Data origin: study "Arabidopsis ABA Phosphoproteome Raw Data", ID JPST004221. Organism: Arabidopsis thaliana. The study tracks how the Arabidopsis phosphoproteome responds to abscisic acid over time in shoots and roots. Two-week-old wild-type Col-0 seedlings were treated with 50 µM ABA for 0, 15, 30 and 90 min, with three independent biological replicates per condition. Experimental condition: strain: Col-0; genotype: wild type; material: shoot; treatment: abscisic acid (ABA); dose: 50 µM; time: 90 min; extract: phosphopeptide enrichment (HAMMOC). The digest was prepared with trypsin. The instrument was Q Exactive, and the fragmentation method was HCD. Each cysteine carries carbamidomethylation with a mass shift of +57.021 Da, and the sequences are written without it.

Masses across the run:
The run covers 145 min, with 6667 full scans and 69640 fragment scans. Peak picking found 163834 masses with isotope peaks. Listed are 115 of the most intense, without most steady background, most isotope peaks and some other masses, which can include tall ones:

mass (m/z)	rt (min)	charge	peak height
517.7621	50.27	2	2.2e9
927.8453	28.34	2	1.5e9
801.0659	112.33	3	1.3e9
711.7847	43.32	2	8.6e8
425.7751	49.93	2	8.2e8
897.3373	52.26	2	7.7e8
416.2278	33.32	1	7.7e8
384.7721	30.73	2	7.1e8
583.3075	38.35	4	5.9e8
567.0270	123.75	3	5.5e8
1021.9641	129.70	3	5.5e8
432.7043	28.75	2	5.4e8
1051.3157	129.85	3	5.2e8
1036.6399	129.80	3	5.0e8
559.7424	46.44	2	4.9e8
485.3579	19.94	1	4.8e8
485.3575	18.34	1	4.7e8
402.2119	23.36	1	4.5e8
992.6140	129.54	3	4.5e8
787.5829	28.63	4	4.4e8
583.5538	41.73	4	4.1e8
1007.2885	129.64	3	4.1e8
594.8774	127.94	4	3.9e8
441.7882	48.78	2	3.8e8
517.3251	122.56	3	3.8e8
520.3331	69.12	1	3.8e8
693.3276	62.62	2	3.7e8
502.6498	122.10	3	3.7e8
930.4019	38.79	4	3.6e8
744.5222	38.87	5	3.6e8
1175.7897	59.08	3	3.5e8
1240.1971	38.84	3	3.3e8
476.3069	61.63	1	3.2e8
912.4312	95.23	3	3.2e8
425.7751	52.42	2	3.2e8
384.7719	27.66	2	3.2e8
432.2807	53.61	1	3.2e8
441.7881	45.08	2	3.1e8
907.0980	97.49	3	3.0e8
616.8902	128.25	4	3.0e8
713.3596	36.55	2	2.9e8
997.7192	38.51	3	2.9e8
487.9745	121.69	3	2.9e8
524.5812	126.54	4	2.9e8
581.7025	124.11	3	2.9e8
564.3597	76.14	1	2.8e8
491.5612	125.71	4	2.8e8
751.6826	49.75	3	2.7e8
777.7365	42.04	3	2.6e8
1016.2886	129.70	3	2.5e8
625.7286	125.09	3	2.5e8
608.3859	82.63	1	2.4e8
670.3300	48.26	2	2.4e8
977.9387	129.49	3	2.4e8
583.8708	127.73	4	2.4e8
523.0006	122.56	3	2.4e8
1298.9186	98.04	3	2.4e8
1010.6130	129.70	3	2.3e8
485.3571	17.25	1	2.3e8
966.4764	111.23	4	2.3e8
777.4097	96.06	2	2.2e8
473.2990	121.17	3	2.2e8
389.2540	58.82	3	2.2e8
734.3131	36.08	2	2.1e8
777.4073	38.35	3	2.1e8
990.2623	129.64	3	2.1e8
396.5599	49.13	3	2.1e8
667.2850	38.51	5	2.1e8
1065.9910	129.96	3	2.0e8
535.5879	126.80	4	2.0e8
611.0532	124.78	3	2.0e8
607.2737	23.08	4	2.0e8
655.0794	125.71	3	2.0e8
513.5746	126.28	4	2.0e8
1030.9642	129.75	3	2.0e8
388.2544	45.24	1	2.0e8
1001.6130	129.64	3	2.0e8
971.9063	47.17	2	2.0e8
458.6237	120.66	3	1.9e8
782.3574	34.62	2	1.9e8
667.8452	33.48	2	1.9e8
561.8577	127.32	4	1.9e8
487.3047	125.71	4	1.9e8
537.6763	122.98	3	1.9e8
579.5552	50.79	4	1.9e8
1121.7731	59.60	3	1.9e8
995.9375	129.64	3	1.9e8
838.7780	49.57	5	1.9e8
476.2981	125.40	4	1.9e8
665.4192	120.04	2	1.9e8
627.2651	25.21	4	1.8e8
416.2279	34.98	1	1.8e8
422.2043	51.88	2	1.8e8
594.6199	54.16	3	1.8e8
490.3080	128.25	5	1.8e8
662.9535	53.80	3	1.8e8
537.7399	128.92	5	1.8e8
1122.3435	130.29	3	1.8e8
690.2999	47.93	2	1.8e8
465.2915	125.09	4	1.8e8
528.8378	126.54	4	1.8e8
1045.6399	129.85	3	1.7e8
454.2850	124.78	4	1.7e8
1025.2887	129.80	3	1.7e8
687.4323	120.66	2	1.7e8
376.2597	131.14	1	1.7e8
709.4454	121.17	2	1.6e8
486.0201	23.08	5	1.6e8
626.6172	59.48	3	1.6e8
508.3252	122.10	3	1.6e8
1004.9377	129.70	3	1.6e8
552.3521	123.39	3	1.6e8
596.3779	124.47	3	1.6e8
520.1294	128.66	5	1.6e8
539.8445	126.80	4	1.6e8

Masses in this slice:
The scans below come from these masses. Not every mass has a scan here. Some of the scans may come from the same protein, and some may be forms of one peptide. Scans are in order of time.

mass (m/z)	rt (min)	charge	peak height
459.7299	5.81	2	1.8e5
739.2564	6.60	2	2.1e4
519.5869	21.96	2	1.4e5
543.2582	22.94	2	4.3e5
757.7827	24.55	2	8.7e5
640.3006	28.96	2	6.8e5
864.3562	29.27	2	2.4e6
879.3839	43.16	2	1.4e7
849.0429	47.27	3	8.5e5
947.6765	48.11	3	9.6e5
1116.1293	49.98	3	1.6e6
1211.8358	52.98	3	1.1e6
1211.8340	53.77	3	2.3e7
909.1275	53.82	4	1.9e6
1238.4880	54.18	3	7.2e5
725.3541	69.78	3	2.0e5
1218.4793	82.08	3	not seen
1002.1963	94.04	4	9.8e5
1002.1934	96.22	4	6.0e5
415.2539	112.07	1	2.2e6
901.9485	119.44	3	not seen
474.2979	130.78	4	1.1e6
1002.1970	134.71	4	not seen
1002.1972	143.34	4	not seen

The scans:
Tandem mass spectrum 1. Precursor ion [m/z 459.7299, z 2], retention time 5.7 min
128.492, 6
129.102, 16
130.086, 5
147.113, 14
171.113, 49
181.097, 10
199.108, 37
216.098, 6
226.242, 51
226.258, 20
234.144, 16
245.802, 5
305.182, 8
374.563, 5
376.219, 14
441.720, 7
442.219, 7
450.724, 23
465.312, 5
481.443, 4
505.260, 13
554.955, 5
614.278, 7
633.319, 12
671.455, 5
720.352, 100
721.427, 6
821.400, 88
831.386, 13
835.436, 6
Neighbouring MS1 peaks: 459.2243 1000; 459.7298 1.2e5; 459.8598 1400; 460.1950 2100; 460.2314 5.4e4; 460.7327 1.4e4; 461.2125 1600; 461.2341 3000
Match: PTSQEAASK
Match confidence: near certain
Not ruled out: none
Ion assignments: 720.352 y7 | 821.400 y8 | 171.113 a2 | 199.108 b2 | 450.724 p-H2O++ | 129.102 y1-H2O | 234.144 y2 | 376.219 y4 | 147.113 y1 | 505.260 y5 | 633.319 y6 | 181.097 b2-H2O | 305.182 y3 | 614.278 b6 | 216.098 int(SQ) | 130.086 y1-NH3

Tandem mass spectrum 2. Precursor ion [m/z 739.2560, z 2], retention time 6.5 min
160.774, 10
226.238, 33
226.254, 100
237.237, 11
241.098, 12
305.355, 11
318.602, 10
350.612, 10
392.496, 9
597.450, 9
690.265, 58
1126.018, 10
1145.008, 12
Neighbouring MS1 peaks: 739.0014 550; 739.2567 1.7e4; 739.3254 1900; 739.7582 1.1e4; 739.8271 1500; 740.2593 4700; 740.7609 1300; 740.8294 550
Match: Y[Phospho]MEHFGY[Phospho]NTR
Match confidence: long shot
Not ruled out: Y[Phospho]MEHFGYNT[Phospho]R (long shot)
Localization is not certain.
Ion assignments under the best match: 690.265 y5

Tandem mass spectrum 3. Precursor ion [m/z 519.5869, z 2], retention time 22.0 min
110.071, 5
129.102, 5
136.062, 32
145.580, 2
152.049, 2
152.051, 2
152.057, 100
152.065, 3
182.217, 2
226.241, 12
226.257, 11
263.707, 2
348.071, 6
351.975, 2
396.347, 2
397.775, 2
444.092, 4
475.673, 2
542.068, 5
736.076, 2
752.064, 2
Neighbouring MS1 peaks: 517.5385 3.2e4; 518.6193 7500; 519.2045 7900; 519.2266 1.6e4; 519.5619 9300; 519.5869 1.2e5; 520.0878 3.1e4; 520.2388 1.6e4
Match: no reliable match

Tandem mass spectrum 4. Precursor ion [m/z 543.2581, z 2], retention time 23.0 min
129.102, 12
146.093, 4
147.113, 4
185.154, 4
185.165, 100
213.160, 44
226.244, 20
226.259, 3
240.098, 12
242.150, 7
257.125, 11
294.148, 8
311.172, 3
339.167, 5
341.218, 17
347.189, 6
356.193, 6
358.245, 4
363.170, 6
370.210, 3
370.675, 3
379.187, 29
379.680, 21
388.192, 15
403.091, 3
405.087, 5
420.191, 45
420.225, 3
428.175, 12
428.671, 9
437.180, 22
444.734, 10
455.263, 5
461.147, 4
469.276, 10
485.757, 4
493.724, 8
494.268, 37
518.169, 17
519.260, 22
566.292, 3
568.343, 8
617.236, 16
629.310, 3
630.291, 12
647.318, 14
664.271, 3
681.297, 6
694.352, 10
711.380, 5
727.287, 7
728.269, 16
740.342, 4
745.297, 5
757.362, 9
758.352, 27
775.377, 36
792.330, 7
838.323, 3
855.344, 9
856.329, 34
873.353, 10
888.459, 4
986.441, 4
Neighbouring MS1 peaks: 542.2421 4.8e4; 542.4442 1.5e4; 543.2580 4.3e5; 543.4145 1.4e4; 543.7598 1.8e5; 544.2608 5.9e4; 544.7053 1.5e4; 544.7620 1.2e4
Match: VIQQVGS[Phospho]M[Oxidation]K
Match confidence: near certain
Not ruled out: none
Ion assignments: 185.165 a2 | 420.191 y4-H3PO4 | 213.160 b2 | 494.268 p-H3PO4++ | 775.377 y7-H3PO4 | 856.329 y7-NH3 | 519.260 y5-H3PO4 | 437.180 y7++ | 341.218 b3 | 518.169 y4 | 728.269 y6-NH3 | 617.236 y5 | 388.192 y7-H3PO4++ | 647.318 y6-H3PO4 | 129.102 y1-H2O | 428.175 y7-H2O++ | 257.125 int(QQ) | 444.734 y8-H3PO4++ | 873.353 y7 | 469.276 b4 | 428.671 y7-NH3++ | 855.344 y7-H2O | 493.724 y8++ | 568.343 b5 | 294.148 y2 | 242.150 int(IQ) | 727.287 y6-H2O | 681.297 y6-CH4SO | 356.193 int(QQV) | 363.170 y3-H3PO4 | 745.297 y6 | 461.147 y3 | 147.113 y1 | 888.459 y8-H3PO4 | 986.441 y8 | 370.210 int(IQQ)

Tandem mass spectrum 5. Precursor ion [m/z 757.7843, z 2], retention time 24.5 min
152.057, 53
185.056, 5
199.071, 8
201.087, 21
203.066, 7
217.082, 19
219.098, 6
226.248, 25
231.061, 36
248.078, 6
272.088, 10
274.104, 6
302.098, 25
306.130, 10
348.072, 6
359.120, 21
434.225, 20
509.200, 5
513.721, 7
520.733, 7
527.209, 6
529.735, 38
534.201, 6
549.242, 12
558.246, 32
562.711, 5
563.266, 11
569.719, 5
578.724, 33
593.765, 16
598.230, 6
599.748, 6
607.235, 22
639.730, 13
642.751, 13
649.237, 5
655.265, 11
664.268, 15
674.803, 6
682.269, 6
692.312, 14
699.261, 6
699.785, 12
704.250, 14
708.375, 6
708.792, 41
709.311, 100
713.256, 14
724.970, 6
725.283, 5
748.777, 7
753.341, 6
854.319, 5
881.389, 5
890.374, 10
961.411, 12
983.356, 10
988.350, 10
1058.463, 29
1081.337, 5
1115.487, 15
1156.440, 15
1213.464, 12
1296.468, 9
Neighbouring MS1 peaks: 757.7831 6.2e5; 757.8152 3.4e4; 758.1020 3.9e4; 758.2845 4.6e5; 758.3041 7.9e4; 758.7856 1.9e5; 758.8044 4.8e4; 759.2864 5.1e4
Match: DDAGPAS[Phospho]EEEKSEA
Match confidence: near certain
Not ruled out: none
Ion assignments: 708.792 p-H3PO4++ | 529.735 y10-H3PO4++ | 231.061 b2 | 578.724 y10++ | 558.246 y11-H3PO4++ | 1058.463 y10-H3PO4 | 302.098 b3 | 607.235 y11++ | 359.120 b4 | 201.087 y2-H2O | 434.225 y4 | 217.082 int(SE) | 593.765 y12-H3PO4++ | 1156.440 y10 | 664.268 b13-H3PO4++ | 1115.487 y11-H3PO4 | 713.256 b13++ | 692.312 y6 | 704.250 b13-H2O++ | 642.751 y12++ | 639.730 b12-H2O++ | 961.411 y9-H3PO4 | 1213.464 y11 | 563.266 y5 | 890.374 y8-H3PO4 | 983.356 b10-H3PO4 | 306.130 y3 | 988.350 y8 | 1296.468 b12 | 199.071 int(SE-H2O) | 748.777 p-H2O++ | 203.066 a2 | 527.209 b6 | 598.230 y11-H2O++ | 599.748 b12-H3PO4++ | 274.104 a3 | 219.098 y2 | 569.719 y10-H2O++ | 854.319 b9-H3PO4 | 1081.337 b10 | 509.200 b6-H2O

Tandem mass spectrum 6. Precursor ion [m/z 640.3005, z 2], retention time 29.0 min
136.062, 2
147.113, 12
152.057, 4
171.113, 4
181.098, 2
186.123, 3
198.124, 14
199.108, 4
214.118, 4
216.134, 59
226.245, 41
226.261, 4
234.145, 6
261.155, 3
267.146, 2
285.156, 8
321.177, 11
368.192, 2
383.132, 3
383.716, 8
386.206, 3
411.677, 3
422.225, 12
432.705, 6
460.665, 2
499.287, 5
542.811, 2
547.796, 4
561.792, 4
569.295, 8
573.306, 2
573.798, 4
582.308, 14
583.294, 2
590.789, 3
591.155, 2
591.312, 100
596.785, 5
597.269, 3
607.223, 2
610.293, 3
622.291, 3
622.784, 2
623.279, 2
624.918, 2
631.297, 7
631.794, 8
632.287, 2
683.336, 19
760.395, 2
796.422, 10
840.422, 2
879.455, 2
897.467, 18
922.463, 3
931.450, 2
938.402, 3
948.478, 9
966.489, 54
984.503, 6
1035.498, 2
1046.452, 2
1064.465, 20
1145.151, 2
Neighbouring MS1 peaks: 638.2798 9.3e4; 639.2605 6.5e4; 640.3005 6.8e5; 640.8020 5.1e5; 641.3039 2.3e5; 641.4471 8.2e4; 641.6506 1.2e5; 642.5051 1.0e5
Match: SKS[Phospho]TINFTSSK
Match confidence: near certain
Not ruled out: none
Ion assignments: 591.312 p-H3PO4++ | 216.134 b2 | 966.489 y9-H3PO4 | 1064.465 y9 | 683.336 y6 | 897.467 y8 | 198.124 b2-H2O | 422.225 y4 | 147.113 y1 | 321.177 y3 | 796.422 y7 | 948.478 b9-H3PO4 | 285.156 b3-H3PO4 | 569.295 y5 | 631.794 p-H2O++ isotope | 631.297 p-H2O++ | 234.145 y2 | 596.785 y10++ | 499.287 b5-H3PO4 | 199.108 b2-NH3 | 547.796 y10-H3PO4++ | 597.269 b5 | 383.132 b3 | 386.206 b4-H3PO4 | 760.395 b7-H3PO4 | 1046.452 b9 | 879.455 y8-H2O

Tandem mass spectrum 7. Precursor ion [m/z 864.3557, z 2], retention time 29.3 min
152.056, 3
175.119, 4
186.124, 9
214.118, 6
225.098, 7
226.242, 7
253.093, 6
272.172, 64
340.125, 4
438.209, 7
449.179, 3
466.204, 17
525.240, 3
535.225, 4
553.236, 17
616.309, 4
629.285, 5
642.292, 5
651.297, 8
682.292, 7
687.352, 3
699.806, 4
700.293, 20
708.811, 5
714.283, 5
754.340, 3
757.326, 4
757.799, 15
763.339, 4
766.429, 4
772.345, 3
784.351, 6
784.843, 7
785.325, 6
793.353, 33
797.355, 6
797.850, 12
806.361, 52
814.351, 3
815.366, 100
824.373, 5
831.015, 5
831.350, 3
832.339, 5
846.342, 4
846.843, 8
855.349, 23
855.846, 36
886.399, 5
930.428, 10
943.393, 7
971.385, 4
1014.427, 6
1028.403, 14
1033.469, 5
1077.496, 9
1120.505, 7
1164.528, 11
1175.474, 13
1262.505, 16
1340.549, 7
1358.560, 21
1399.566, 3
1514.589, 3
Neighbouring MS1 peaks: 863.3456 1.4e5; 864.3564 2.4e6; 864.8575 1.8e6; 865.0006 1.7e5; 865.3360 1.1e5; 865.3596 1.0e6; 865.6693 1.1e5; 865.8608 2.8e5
Match: NVDHSFGGEASSTS[Phospho]PR
Match confidence: very likely
Not ruled out: none
Ion assignments: 815.366 p-H3PO4++ | 272.172 y2 | 855.846 p-NH3++ | 855.349 p-H2O++ | 1358.560 b14-H3PO4 | 553.236 b5 | 466.204 b4 | 1262.505 y12 | 757.799 y14++ | 1028.403 y10 | 1175.474 y11 | 1164.528 y12-H3PO4 | 930.428 y10-H3PO4 | 186.124 a2 | 1077.496 y11-H3PO4 | 651.297 y13-H3PO4++ | 682.292 b6-H2O | 943.393 b9 | 225.098 int(HS) | 438.209 a4 | 214.118 b2 | 1014.427 b10 | 785.325 y7 | 253.093 int(DH) | 708.811 y14-H3PO4++ | 714.283 y6 | 175.119 y1 | 971.385 y9 | 757.326 b7 | 535.225 b5-H2O | 616.309 y6-H3PO4 | 340.125 int(DHS) | 1514.589 y14 | 1399.566 y13 | 814.351 b8 | 525.240 a5 | 449.179 b4-NH3

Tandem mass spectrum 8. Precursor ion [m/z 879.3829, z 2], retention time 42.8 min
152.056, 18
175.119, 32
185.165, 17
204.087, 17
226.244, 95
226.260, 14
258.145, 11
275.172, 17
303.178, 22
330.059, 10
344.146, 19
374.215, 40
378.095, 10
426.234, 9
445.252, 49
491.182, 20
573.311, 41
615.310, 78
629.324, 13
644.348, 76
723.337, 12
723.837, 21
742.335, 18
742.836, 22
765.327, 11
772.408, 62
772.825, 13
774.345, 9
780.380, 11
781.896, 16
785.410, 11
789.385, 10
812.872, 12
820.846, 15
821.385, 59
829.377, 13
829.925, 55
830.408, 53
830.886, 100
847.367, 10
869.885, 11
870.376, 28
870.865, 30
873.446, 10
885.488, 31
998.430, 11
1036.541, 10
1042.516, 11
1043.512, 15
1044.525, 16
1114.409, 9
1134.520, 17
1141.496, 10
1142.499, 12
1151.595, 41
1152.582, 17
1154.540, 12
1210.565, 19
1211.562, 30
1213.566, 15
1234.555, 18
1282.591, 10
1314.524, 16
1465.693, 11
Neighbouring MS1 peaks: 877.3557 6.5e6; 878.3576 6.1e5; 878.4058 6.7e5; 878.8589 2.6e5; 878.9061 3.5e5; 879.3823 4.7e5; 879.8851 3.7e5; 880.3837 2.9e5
Match: IDDM[Oxidation]SS[Phospho]QLQAQAAQR
Match confidence: toss-up
Not ruled out: IDDM[Oxidation]S[Phospho]SQLQAQAAQR (toss-up)
Localization is not certain.
Ion assignments under the best match: 644.348 y6 | 772.408 y7 | 445.252 y4 | 573.311 y5 | 374.215 y3 | 175.119 y1 | 885.488 y8 | 870.865 p-NH3++ | 870.376 p-H2O++ | 303.178 y2 | 491.182 b4 | 344.146 b3 | 765.327 y13++ | 378.095 int(DDM[Oxidation]) | 1114.409 b9

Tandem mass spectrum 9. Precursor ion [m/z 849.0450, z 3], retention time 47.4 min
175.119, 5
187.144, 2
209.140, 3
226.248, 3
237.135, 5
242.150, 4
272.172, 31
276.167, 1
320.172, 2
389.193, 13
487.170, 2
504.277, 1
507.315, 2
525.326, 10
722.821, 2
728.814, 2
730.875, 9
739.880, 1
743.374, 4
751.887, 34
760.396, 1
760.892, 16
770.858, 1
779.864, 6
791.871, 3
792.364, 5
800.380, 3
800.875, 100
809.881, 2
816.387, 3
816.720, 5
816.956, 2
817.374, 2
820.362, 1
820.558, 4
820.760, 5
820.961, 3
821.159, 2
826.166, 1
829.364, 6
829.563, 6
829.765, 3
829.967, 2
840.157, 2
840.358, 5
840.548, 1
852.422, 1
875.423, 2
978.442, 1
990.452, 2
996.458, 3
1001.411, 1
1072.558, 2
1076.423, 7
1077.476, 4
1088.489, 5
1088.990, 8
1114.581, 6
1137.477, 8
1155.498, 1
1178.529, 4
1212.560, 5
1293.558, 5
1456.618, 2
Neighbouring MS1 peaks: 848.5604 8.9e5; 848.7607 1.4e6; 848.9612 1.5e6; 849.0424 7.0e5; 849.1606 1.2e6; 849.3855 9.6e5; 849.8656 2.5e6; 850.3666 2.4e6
Match: HVAQSETVGEGS[Phospho]QEGFQHVADPR
Match confidence: toss-up
Not ruled out: none
Ion assignments: 272.172 y2 | 1088.990 b21-H3PO4++ isotope | 1137.477 b21++ | 175.119 y1 | 1088.489 b21-H3PO4++ | 816.720 p-H3PO4+++ isotope | 237.135 b2 | 209.140 a2 | 816.387 p-H3PO4+++ | 852.422 b8
Looks chimeric with: GLAYDTSDDQQDITR, charge 2, m/z 849.39; its peaks: 242.150 b3 | 276.167 y2 | 504.277 y4 | 760.396 y6 | 875.423 y7 | 990.452 y8 | 1077.476 y9 | 1178.529 y10 | 1293.558 y11 | 1456.618 y12

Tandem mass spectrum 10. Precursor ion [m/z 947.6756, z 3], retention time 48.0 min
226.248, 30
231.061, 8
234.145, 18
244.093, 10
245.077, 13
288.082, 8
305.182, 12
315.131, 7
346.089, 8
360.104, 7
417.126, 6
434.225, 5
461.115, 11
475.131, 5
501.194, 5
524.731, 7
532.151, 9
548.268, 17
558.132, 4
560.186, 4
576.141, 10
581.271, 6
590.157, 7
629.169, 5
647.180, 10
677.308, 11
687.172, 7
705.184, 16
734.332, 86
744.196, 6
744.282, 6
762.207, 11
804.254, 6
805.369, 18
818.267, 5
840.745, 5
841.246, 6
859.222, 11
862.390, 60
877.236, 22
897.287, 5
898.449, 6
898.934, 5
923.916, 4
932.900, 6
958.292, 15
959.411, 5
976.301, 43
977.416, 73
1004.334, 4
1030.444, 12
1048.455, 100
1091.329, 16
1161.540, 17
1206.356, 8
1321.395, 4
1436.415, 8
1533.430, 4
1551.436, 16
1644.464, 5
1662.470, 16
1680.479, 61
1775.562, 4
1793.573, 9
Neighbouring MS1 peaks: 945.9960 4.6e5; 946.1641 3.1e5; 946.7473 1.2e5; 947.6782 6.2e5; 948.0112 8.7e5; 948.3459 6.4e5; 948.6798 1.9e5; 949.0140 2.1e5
Match: DGDEDDDDVDDDDDEIADGAGENEASK
Match confidence: near certain
Not ruled out: none
Ion assignments: 1048.455 y11 | 734.332 y7 | 977.416 y10 | 1680.479 b15 | 862.390 y9 | 976.301 b9 | 877.236 b8 | 805.369 y8 | 234.145 y2 | 548.268 y5 | 1161.540 y12 | 1662.470 b15-H2O | 1091.329 b10 | 1551.436 b14 | 958.292 b9-H2O | 245.077 int(DE) | 305.182 y3 | 1030.444 y11-H2O | 859.222 b8-H2O | 762.207 b7 | 677.308 y6 | 461.115 int(DDDD) | 244.093 int(EN) | 647.180 b6 | 532.151 b5 | 1793.573 b16 | 231.061 int(DD) | 1206.356 b11 | 346.089 int(DDD) | 1436.415 b13 | 288.082 b3 | 524.731 y11++ | 315.131 int(NEA) | 360.104 int(DED) | 417.126 b4 | 581.271 y12++ | 744.196 b7-H2O | 434.225 y4 | 629.169 b6-H2O | 475.131 int(DEDD) | 959.411 y10-H2O | 1775.562 b16-H2O | 1533.430 b14-H2O

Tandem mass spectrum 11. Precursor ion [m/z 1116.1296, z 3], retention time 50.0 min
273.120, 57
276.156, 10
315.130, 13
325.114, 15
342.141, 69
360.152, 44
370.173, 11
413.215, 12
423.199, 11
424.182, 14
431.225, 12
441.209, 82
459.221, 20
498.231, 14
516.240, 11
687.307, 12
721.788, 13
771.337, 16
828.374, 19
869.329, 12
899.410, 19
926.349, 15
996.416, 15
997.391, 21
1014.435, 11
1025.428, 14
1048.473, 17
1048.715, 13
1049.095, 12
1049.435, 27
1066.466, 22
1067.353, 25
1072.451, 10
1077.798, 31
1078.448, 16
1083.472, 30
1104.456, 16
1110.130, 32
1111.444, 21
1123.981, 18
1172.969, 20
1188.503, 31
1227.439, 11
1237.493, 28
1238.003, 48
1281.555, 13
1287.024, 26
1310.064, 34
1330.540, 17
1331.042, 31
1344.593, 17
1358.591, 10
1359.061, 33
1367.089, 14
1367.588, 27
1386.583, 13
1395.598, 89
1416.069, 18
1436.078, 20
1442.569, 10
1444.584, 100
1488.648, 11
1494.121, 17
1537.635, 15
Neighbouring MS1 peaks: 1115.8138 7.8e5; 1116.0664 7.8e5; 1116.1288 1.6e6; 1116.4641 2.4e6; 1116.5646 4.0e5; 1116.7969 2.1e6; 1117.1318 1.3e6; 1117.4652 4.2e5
Match: SNASVGNGSVEDANTDASEVSKDDAGPAS[Phospho]EEEK
Match confidence: near certain
Not ruled out: none
Ion assignments: 1444.584 y28++ | 1395.598 y28-H3PO4++ | 441.209 b5-H2O | 342.141 b4-H2O | 273.120 b3 | 1238.003 y23++ isotope | 360.152 b4 | 1310.064 y26-H3PO4++ | 1359.061 y26++ | 1110.130 p-H2O+++ | 1188.503 b13 | 1331.042 y25++ isotope | 1083.472 p-H3PO4+++ | 1237.493 y23++ | 1367.588 y27-H3PO4++ isotope | 1287.024 y24++ | 1066.466 y21-H3PO4++ | 997.391 y9 | 1436.078 y28-NH3++ | 459.221 b5 | 1172.969 y22++ | 899.410 y9-H3PO4 | 828.374 y8-H3PO4 | 1416.069 y27++ | 1123.981 y22-H3PO4++ | 1330.540 y25++ | 1494.121 y29++ | 1344.593 y13-H3PO4 | 926.349 y8 | 1537.635 y30++ | 1025.428 y30+++ | 498.231 b6-H2O | 1367.089 y27-H3PO4++ | 1281.555 y25-H3PO4++ | 721.788 y13++ | 1386.583 b15-NH3 | 869.329 y7 | 431.225 a5 | 687.307 b8 | 516.240 b6 | 1488.648 y30-H3PO4++ | 1227.439 y11 | 1014.435 y10-H3PO4 | 1442.569 y13 | 276.156 y2

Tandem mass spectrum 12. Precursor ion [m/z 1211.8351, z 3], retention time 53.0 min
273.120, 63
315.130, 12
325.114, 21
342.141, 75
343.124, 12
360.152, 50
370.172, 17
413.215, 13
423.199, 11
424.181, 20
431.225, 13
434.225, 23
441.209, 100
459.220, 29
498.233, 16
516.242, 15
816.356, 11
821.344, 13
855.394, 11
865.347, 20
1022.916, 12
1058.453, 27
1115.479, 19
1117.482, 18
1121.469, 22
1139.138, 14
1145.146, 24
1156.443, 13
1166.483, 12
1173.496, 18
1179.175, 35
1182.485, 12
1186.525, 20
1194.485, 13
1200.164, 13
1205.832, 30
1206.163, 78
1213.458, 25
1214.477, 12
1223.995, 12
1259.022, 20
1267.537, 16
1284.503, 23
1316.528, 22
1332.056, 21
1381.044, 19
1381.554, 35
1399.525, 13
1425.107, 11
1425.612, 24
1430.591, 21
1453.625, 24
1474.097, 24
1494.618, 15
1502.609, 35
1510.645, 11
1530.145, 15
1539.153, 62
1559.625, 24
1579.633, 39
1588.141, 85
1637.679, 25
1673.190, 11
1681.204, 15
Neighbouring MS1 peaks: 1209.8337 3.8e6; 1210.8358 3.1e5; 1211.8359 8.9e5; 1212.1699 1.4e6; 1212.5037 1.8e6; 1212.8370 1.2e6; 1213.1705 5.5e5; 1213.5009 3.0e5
Relative to scan 11, this peptide measures about 287.12 Da heavier. The peaks in common include scan 11's b3, b4, b5 and b6. Moved by the same mass, divided by the ion's charge: scan 11's y7 to 1156.443 (y10 here), y8 to 1213.458 (y11 here), y9 to 1284.503 (y12 here), y13++ to 865.347 (y16++ here), y22++ to 1316.528 (y25++ here).
Match: SNASVGNGSVEDANTDASEVSKDDAGPAS[Phospho]EEEKSEA
Match confidence: near certain
Not ruled out: none
Ion assignments: 441.209 b5-H2O | 1588.141 y31++ | 1206.163 p-NH3+++ | 342.141 b4-H2O | 273.120 b3 | 1539.153 y31-H3PO4++ | 360.152 b4 | 1579.633 y31-NH3++ | 1179.175 p-H3PO4+++ | 1381.554 y26++ isotope | 1502.609 y29++ | 1205.832 p-H2O+++ | 459.220 b5 | 1637.679 y32++ | 1213.458 y11 | 1474.097 y28++ | 1425.612 y28-H3PO4++ isotope | 1559.625 y30++ | 1453.625 y29-H3PO4++ | 434.225 y4 | 1284.503 y12 | 1316.528 y25++ | 1430.591 y27++ | 1332.056 y26-H3PO4++ | 1259.022 y24++ | 865.347 y16++ | 1186.525 y12-H3PO4 | 1115.479 y11-H3PO4 | 1381.044 y26++ | 1117.482 b12 | 1267.537 y25-H3PO4++ | 498.233 b6-H2O | 1681.204 y33++ | 516.242 b6 | 1156.443 y10 | 1399.525 y13 | 431.225 a5 | 821.344 y7 | 1166.483 y22++ | 1022.916 y19++ | 1214.477 y23-H2O++ | 343.124 b4-NH3 | 855.394 b10-H2O | 1425.107 y28-H3PO4++ | 816.356 y16-H3PO4++ | 1510.645 y30-H3PO4++

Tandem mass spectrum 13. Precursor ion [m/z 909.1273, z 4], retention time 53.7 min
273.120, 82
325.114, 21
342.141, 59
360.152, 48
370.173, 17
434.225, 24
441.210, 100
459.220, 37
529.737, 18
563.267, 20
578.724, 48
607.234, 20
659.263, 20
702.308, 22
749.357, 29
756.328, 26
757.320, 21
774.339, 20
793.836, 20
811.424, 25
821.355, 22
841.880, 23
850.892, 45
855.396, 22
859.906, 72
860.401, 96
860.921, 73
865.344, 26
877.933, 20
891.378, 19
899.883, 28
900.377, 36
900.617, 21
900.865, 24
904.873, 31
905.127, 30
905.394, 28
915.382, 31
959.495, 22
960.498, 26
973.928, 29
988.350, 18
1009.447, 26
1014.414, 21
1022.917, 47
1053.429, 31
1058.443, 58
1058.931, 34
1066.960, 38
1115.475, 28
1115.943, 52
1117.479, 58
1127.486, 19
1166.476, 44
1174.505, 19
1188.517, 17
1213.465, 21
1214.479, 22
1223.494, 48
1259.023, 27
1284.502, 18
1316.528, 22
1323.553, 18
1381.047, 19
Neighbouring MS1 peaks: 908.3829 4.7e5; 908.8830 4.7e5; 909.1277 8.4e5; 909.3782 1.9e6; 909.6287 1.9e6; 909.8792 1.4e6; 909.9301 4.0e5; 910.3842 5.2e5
The same neutral mass as scan 12, in a different charge state. Shared peaks include scan 12's y11, y12, y16++, y19++, y22++, y24++, y25++ and y26++.
Match: SNASVGNGSVEDANTDASEVSKDDAGPAS[Phospho]EEEKSEA
Match confidence: near certain
Not ruled out: none
Ion assignments: 441.210 b5-H2O | 273.120 b3 | 342.141 b4-H2O | 1058.443 y20++ | 1117.479 b12 | 1115.943 y21++ | 578.724 y10++ | 1223.494 y23++ | 360.152 b4 | 1022.917 y19++ | 1166.476 y22++ | 1066.960 y21-H3PO4++ | 459.220 b5 | 904.873 p-NH3++++ | 905.127 p-NH3++++ isotope | 973.928 y19-H3PO4++ | 1259.023 y24++ | 1009.447 y20-H3PO4++ | 756.328 b9-H2O | 865.344 y16++ | 434.225 y4 | 821.355 y7 | 855.396 b10-H2O | 1316.528 y25++ | 1214.479 y23-H2O++ | 1213.465 y11 | 774.339 b9 | 607.234 y11++ | 563.267 y5 | 1174.505 y23-H3PO4++ | 1381.047 y26++ | 988.350 y8 | 529.737 y10-H3PO4++ | 1284.502 y12 | 1188.517 b13

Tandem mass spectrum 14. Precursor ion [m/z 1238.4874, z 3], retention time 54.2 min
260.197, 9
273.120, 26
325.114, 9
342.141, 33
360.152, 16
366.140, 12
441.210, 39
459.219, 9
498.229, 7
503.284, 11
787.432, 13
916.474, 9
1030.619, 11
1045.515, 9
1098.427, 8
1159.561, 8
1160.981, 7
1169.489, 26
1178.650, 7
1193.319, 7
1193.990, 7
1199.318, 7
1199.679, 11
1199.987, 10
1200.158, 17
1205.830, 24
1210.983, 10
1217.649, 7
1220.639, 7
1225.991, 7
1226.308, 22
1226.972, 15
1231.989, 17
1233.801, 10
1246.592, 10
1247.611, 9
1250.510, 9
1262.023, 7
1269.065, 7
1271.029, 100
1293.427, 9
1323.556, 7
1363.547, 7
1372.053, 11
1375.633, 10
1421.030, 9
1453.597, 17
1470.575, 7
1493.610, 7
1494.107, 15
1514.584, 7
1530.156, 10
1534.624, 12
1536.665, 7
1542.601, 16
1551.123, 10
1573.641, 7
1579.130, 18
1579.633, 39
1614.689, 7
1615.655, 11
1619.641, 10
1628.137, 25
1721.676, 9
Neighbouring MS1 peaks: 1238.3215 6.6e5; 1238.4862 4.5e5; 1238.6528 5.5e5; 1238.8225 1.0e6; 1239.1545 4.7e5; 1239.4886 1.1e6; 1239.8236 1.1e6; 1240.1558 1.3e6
Against scan 12, this peptide measures about 79.96 Da heavier. Shared peaks include that scan's b3, b4 and b5. Shifted by that mass, divided by the ion's charge: scan 12's y11 to 1293.427, y26++ to 1421.030, y27++ to 1470.575, y29++ to 1542.601, y31++ to 1628.137.
Match: SNASVGNGSVEDANTDASEVSKDDAGPAS[Phospho]EEEKS[Phospho]EA
Match confidence: likely
Not ruled out: none
Ion assignments: 1579.633 y31-H3PO4++ isotope | 441.210 b5-H2O | 342.141 b4-H2O | 273.120 b3 | 1628.137 y31++ | 1205.830 p-H3PO4+++ | 1579.130 y31-H3PO4++ | 1542.601 y29++ | 360.152 b4 | 1494.107 y29-H3PO4++ isotope | 1372.053 y26-H3PO4++ | 1619.641 y31-NH3++ | 459.219 b5 | 1293.427 y11 | 1421.030 y26++ | 1098.427 y20++ | 1323.556 b28++ | 1493.610 y29-H3PO4++ | 1470.575 y27++ | 498.229 b6-H2O

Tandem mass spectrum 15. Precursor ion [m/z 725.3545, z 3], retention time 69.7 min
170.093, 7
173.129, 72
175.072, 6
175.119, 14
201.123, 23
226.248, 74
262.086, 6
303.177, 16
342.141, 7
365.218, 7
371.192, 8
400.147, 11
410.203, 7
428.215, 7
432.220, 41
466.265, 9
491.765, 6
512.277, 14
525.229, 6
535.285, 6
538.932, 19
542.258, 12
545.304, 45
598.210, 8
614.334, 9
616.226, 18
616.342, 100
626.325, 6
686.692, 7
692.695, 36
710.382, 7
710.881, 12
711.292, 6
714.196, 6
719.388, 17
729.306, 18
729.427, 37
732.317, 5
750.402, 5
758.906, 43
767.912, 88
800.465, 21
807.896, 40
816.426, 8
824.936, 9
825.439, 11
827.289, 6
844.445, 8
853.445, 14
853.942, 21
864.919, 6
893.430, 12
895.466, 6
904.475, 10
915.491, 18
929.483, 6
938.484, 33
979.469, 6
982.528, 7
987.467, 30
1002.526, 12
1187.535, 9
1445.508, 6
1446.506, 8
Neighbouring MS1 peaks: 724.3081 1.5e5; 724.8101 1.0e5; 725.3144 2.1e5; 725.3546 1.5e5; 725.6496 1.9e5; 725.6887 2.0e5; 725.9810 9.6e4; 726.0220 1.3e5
Match: SISTGNPPLS[Phospho]ASPSCPLRPR
Match confidence: toss-up
Not ruled out: SISTGNPPLSAS[Phospho]PSCPLRPR (long shot); SIS[Phospho]TGNPPLSASPSCPLRPR (long shot); SIST[Phospho]GNPPLSASPSCPLRPR (long shot)
Localization is not certain.
Ion assignments under the best match: 173.129 a2 | 758.906 y14-H3PO4++ | 807.896 y14++ | 692.695 p-H3PO4+++ | 938.484 y18-H3PO4++ | 987.467 y18++ | 201.123 b2 | 175.119 y1 | 893.430 y16++ | 542.258 b6-H2O | 371.192 b4-H2O | 844.445 y16-H3PO4++ | 982.528 y8 | 428.215 b5-H2O | 710.382 y13-H3PO4++ | 491.765 y8++ | 864.919 y15++ | 535.285 y9++

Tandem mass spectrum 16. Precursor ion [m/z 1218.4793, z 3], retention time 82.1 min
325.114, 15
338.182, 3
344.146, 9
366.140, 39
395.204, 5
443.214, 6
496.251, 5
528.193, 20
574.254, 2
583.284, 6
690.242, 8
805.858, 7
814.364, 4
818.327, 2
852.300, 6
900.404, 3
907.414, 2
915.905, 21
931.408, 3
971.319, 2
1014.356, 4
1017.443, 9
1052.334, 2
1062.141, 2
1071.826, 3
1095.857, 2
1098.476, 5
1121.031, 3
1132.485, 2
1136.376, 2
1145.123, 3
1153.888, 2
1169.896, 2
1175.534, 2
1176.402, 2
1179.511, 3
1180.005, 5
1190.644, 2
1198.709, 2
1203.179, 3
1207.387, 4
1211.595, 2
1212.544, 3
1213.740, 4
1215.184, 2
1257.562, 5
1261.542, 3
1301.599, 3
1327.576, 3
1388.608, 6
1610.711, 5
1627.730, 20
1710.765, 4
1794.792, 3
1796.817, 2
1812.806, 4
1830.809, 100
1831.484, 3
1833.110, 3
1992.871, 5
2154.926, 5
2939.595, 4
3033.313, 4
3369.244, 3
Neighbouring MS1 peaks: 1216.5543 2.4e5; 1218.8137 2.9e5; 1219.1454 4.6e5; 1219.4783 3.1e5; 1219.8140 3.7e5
Match: no confident match

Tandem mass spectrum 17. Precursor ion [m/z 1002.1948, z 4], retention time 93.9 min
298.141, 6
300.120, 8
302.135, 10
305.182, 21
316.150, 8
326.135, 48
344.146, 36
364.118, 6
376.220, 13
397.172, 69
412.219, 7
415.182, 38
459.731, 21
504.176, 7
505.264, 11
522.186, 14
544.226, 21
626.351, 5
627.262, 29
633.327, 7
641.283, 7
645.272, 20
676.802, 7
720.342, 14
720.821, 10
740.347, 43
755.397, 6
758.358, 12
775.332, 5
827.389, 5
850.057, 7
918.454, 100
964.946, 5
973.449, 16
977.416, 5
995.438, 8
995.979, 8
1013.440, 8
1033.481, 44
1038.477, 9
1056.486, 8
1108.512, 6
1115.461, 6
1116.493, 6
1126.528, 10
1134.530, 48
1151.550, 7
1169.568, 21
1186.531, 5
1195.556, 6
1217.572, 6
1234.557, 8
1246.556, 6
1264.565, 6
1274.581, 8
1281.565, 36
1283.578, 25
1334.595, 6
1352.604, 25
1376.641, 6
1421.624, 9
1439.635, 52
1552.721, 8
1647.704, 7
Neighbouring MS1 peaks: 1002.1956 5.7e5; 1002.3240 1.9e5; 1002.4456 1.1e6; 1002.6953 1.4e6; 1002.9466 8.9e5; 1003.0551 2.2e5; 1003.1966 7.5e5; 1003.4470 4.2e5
Compared with scan 1, this peptide measures about 3087.30 Da heavier. Shared peaks include that scan's y3, y4, y5 and y6.
Match: [Acetyl]-AETAETINTTISS[Phospho]PPPESESSTTISAM[Oxidation]TDPTSQEAASK
Match confidence: likely
Not ruled out: [Acetyl]-AETAETINTT[Phospho]ISSPPPESESSTTISAM[Oxidation]TDPTSQEAASK (long shot); [Acetyl]-AETAETINTTIS[Phospho]SPPPESESSTTISAM[Oxidation]TDPTSQEAASK (long shot)
Localization is not certain.
Ion assignments under the best match: 918.454 y9 | 397.172 b4-H2O | 1439.635 y14 | 326.135 b3-H2O | 1134.530 y11 | 1033.481 y10 | 740.347 b7-H2O | 415.182 b4 | 344.146 b3 | 1281.565 y12 | 627.262 b6-H2O | 1352.604 y13 | 544.226 b5 | 1169.568 b11-H2O | 305.182 y3 | 459.731 y9++ | 645.272 b6 | 973.449 b9 | 376.220 y4 | 758.358 b7 | 505.264 y5 | 302.135 int(ETA) | 1421.624 y14-H2O | 1234.557 y24++ | 1552.721 y15 | 1056.486 b10-H2O | 316.150 a3 | 641.283 y12++ | 676.802 y13++ | 633.327 y6 | 1217.572 y12-CH4SO | 364.118 int(M[Oxidation]TD) | 1334.595 y13-H2O | 964.946 y19++ | 827.389 y16++

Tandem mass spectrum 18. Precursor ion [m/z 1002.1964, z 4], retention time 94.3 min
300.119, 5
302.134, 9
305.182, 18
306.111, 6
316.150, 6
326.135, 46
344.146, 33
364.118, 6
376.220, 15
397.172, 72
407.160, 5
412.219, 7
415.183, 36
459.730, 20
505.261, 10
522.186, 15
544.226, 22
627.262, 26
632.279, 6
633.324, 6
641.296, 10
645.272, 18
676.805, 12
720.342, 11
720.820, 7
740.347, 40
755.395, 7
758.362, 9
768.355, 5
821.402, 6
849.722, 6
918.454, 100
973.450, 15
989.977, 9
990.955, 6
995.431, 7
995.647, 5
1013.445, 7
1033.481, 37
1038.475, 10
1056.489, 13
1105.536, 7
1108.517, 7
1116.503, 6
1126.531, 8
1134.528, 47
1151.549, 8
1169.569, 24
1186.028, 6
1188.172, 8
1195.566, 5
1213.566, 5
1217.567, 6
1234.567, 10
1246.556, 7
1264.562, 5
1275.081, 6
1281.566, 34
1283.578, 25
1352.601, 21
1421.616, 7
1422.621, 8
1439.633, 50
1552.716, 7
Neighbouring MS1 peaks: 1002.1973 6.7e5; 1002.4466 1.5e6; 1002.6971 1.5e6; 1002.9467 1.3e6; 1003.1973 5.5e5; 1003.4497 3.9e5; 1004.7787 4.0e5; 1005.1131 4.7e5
Compared with scan 1, the neutral mass is about 3087.31 Da heavier. The peaks in common include scan 1's y3, y4, y5, y6 and y8.
Match: [Acetyl]-AETAETINTTISS[Phospho]PPPESESSTTISAM[Oxidation]TDPTSQEAASK
Match confidence: likely
Not ruled out: [Acetyl]-AETAETINTT[Phospho]ISSPPPESESSTTISAM[Oxidation]TDPTSQEAASK (long shot); [Acetyl]-AETAETINTTIS[Phospho]SPPPESESSTTISAM[Oxidation]TDPTSQEAASK (long shot)
Localization is not certain.
Ion assignments under the best match: 918.454 y9 | 397.172 b4-H2O | 1439.633 y14 | 1134.528 y11 | 326.135 b3-H2O | 740.347 b7-H2O | 1033.481 y10 | 415.183 b4 | 1281.566 y12 | 344.146 b3 | 627.262 b6-H2O | 1169.569 b11-H2O | 544.226 b5 | 1352.601 y13 | 459.730 y9++ | 305.182 y3 | 645.272 b6 | 973.450 b9 | 376.220 y4 | 1056.489 b10-H2O | 676.805 y13++ | 505.261 y5 | 302.134 int(ETA) | 758.362 b7 | 1422.621 y14-H2O isotope | 1552.716 y15 | 1421.616 y14-H2O | 316.150 a3 | 306.111 int(SAM[Oxidation]) | 633.324 y6 | 821.402 y8 | 632.279 y12-H2O++ | 1217.567 y12-CH4SO | 1186.028 y23++ | 364.118 int(M[Oxidation]TD) | 407.160 int(SAM[Oxidation]T) | 768.355 y15-NH3++

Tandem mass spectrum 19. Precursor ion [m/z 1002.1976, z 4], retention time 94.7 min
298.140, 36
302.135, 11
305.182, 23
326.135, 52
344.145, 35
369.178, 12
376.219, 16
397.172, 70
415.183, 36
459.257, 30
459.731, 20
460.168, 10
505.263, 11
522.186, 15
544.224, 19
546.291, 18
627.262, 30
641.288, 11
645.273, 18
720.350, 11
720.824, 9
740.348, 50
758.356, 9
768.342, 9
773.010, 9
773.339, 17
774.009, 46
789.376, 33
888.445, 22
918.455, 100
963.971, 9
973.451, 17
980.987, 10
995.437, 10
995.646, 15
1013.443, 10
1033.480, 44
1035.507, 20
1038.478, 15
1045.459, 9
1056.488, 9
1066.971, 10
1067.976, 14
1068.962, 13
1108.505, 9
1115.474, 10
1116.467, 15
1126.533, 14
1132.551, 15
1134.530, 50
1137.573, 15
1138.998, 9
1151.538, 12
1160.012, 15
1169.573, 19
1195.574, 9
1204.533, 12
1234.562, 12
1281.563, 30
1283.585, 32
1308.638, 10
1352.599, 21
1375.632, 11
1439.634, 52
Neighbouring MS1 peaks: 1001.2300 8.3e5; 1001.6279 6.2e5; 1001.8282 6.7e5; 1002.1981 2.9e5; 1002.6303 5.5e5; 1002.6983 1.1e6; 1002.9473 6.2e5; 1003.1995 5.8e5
Match: [Acetyl]-AETAETINTTISS[Phospho]PPPESESSTTISAM[Oxidation]TDPTSQEAASK
Match confidence: toss-up
Not ruled out: [Acetyl]-AETAETINTT[Phospho]ISSPPPESESSTTISAM[Oxidation]TDPTSQEAASK (long shot); [Acetyl]-AETAETINTTIS[Phospho]SPPPESESSTTISAM[Oxidation]TDPTSQEAASK (long shot); [Acetyl]-AETAETINTTISSPPPES[Phospho]ESSTTISAM[Oxidation]TDPTSQEAASK (long shot)
Localization is not certain.
Ion assignments under the best match: 918.455 y9 | 397.172 b4-H2O | 326.135 b3-H2O | 1439.634 y14 | 1134.530 y11 | 740.348 b7-H2O | 1033.480 y10 | 415.183 b4 | 344.145 b3 | 1281.563 y12 | 627.262 b6-H2O | 305.182 y3 | 1352.599 y13 | 459.731 y9++ | 1169.573 b11-H2O | 544.224 b5 | 645.273 b6 | 973.451 b9 | 376.219 y4 | 1234.562 y24++ | 1375.632 y14-CH4SO | 302.135 int(ETA) | 720.350 y7 | 505.263 y5 | 641.288 y12++ | 1056.488 b10-H2O | 758.356 b7 | 768.342 y15-NH3++

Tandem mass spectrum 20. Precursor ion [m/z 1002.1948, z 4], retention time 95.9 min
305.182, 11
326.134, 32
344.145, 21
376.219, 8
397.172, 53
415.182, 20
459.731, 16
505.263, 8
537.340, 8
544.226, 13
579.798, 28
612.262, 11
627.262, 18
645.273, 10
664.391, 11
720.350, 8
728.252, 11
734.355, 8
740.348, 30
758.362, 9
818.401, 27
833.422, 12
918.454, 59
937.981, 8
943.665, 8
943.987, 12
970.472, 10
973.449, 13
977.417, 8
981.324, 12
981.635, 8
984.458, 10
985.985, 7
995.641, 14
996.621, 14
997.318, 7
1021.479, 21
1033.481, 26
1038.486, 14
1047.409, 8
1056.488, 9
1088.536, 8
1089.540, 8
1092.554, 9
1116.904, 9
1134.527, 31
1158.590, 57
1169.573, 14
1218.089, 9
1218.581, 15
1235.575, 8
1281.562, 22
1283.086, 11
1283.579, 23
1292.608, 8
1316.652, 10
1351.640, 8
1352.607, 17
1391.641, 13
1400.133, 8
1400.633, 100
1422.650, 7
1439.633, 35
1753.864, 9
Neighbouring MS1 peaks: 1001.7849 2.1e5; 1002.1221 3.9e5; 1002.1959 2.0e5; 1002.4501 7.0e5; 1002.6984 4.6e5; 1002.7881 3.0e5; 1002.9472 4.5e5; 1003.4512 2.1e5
Against scan 1, the neutral mass is about 3087.30 Da heavier. Shared peaks include scan 1's y3, y4, y5 and y7.
Match: [Acetyl]-AETAETINTTISS[Phospho]PPPESESSTTISAM[Oxidation]TDPTSQEAASK
Match confidence: toss-up
Not ruled out: [Acetyl]-AETAETINTT[Phospho]ISSPPPESESSTTISAM[Oxidation]TDPTSQEAASK (long shot); [Acetyl]-AETAETINTTIS[Phospho]SPPPESESSTTISAM[Oxidation]TDPTSQEAASK (long shot); [Acetyl]-AETAETINTTISSPPPES[Phospho]ESSTTISAM[Oxidation]TDPTSQEAASK (long shot)
Localization is not certain.
Ion assignments under the best match: 918.454 y9 | 397.172 b4-H2O | 1439.633 y14 | 326.134 b3-H2O | 1134.527 y11 | 740.348 b7-H2O | 1033.481 y10 | 1283.579 y25++ isotope | 1281.562 y12 | 344.145 b3 | 415.182 b4 | 627.262 b6-H2O | 1352.607 y13 | 459.731 y9++ | 1169.573 b11-H2O | 973.449 b9 | 544.226 b5 | 1283.086 y25++ | 305.182 y3 | 645.273 b6 | 1056.488 b10-H2O | 758.362 b7 | 376.219 y4 | 505.263 y5 | 720.350 y7

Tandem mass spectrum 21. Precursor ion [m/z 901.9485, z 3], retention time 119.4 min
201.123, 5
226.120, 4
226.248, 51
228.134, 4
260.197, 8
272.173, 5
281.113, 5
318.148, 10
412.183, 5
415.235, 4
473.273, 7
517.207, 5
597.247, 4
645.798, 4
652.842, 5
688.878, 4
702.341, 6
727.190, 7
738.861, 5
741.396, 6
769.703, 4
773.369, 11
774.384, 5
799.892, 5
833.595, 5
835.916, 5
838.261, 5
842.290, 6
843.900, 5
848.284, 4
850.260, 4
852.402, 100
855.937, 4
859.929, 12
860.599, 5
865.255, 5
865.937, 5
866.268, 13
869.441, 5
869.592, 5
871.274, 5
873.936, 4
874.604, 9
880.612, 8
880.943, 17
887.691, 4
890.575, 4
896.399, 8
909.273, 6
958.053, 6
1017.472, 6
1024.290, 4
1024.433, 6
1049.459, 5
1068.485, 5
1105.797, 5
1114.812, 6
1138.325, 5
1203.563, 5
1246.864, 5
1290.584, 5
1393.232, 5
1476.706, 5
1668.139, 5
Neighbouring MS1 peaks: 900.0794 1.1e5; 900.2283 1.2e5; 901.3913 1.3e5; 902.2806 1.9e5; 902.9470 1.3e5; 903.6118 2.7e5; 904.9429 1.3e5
Match: no peptide assigned

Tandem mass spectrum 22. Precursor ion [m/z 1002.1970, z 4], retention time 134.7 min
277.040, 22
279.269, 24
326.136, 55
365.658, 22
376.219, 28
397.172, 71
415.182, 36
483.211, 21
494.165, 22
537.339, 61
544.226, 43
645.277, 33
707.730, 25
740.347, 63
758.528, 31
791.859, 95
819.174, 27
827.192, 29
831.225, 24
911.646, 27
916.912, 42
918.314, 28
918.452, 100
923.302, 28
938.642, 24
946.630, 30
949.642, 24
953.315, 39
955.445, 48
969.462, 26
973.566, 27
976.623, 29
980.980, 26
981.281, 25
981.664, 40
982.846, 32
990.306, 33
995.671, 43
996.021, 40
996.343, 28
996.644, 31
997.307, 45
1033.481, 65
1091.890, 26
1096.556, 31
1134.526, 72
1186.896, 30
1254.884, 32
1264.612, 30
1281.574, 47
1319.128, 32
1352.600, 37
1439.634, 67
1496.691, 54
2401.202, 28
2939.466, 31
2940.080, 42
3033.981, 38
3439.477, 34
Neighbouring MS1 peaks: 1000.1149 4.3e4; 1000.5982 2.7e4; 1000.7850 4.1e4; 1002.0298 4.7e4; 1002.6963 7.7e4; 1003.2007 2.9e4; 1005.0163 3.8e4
Match: [Acetyl]-AETAETINTTISS[Phospho]PPPESESSTTISAM[Oxidation]TDPTSQEAASK
Match confidence: toss-up
Not ruled out: [Acetyl]-AETAETINTTIS[Phospho]SPPPESESSTTISAM[Oxidation]TDPTSQEAASK (long shot); [Acetyl]-AETAETINTTISSPPPES[Phospho]ESSTTISAM[Oxidation]TDPTSQEAASK (long shot); [Acetyl]-AETAETINTTISSPPPESES[Phospho]STTISAM[Oxidation]TDPTSQEAASK (long shot)
Localization is not certain.
Ion assignments under the best match: 918.452 y9 | 1134.526 y11 | 397.172 b4-H2O | 1439.634 y14 | 1033.481 y10 | 740.347 b7-H2O | 326.136 b3-H2O | 955.445 b9-H2O | 1281.574 y12 | 544.226 b5 | 1352.600 y13 | 415.182 b4 | 645.277 b6 | 376.219 y4

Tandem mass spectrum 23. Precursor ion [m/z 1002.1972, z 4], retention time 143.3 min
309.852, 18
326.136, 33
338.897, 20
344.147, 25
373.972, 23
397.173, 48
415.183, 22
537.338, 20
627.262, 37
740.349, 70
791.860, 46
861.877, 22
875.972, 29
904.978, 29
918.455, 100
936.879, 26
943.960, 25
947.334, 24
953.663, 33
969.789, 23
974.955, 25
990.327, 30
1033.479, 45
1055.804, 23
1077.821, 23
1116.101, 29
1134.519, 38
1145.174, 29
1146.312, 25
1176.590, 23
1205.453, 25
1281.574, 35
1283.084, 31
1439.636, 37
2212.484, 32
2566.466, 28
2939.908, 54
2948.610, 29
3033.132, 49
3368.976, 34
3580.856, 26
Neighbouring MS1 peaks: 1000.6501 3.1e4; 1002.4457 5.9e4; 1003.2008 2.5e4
Match: [Acetyl]-AETAETINTTISS[Phospho]PPPESESSTTISAM[Oxidation]TDPTSQEAASK
Match confidence: long shot
Not ruled out: [Acetyl]-AETAET[Phospho]INTTISSPPPESESSTTISAM[Oxidation]TDPTSQEAASK (long shot); [Acetyl]-AETAETINTTIS[Phospho]SPPPESESSTTISAM[Oxidation]TDPTSQEAASK (long shot); [Acetyl]-AETAETINTT[Phospho]ISSPPPESESSTTISAM[Oxidation]TDPTSQEAASK (long shot)
Localization is not certain.
Ion assignments under the best match: 918.455 y9 | 740.349 b7-H2O | 397.173 b4-H2O | 1033.479 y10 | 1439.636 y14 | 627.262 b6-H2O | 1281.574 y12 | 326.136 b3-H2O | 1283.084 y25++ | 344.147 b3 | 415.183 b4

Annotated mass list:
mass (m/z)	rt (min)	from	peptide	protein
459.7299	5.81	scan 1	PTSQEAASK	WPP2
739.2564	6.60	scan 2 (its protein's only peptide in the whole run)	Y[Phospho]MEHFGY[Phospho]NTR (only a guess)	hypothetical protein (A0A7G2EA11), if the peptide is right (rests on one peptide)
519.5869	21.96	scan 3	not assigned	-
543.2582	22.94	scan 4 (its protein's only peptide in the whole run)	VIQQVGS[Phospho]M[Oxidation]K	At4g33300 (rests on one peptide)
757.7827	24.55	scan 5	DDAGPAS[Phospho]EEEKSEA	WPP2
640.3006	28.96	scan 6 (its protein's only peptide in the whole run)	SKS[Phospho]TINFTSSK	DNA-3-methyladenine glycosylase I (A0A178VN56) (rests on one peptide)
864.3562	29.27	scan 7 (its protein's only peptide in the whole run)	NVDHSFGGEASSTS[Phospho]PR	ERF054 (rests on one peptide)
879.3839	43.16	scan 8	IDDM[Oxidation]SS[Phospho]QLQAQAAQR (site uncertain)	At4g10480
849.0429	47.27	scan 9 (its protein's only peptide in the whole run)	HVAQSETVGEGS[Phospho]QEGFQHVADPR (uncertain)	FRS4, if the peptide is right (rests on one peptide)
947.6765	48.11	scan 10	DGDEDDDDVDDDDDEIADGAGENEASK	At4g10480
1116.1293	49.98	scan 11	SNASVGNGSVEDANTDASEVSKDDAGPAS[Phospho]EEEK	WPP2
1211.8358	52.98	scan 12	SNASVGNGSVEDANTDASEVSKDDAGPAS[Phospho]EEEKSEA	WPP2
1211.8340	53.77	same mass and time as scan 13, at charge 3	SNASVGNGSVEDANTDASEVSKDDAGPAS[Phospho]EEEKSEA	WPP2
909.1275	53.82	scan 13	SNASVGNGSVEDANTDASEVSKDDAGPAS[Phospho]EEEKSEA	WPP2
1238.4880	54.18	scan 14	SNASVGNGSVEDANTDASEVSKDDAGPAS[Phospho]EEEKS[Phospho]EA (uncertain)	WPP2, if the peptide is right
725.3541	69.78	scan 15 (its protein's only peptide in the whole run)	SISTGNPPLS[Phospho]ASPSCPLRPR (site uncertain)	PPPDE domain-containing protein (A0A5S9XXS3) (rests on one peptide)
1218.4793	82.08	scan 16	not assigned	-
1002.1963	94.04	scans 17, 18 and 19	[Acetyl]-AETAETINTTISS[Phospho]PPPESESSTTISAM[Oxidation]TDPTSQEAASK (site uncertain)	WPP2
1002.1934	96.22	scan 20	[Acetyl]-AETAETINTTISS[Phospho]PPPESESSTTISAM[Oxidation]TDPTSQEAASK (uncertain)	WPP2, if the peptide is right
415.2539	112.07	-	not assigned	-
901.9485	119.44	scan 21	not assigned	-
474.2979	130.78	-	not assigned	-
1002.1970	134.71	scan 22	[Acetyl]-AETAETINTTISS[Phospho]PPPESESSTTISAM[Oxidation]TDPTSQEAASK (only a guess)	WPP2, if the peptide is right
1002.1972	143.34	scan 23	[Acetyl]-AETAETINTTISS[Phospho]PPPESESSTTISAM[Oxidation]TDPTSQEAASK (only a guess)	WPP2, if the peptide is right

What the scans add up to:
- Scans 1, 5, 11, 12, 13, 17 and 18: 5 peptides of WPP domain-containing protein 2 (WPP2, Q9C500). These scans cover residues 2-39 and 145-180 of its 180 residues. Scans 14, 19, 20, 22 and 23 may belong here too.
- Scans 8 and 10: 2 peptides of Nascent polypeptide-associated complex subunit alpha-like protein 4 (At4g10480, Q9SZY1). These scans cover residues 37-63 and 123-137 of its 212 residues.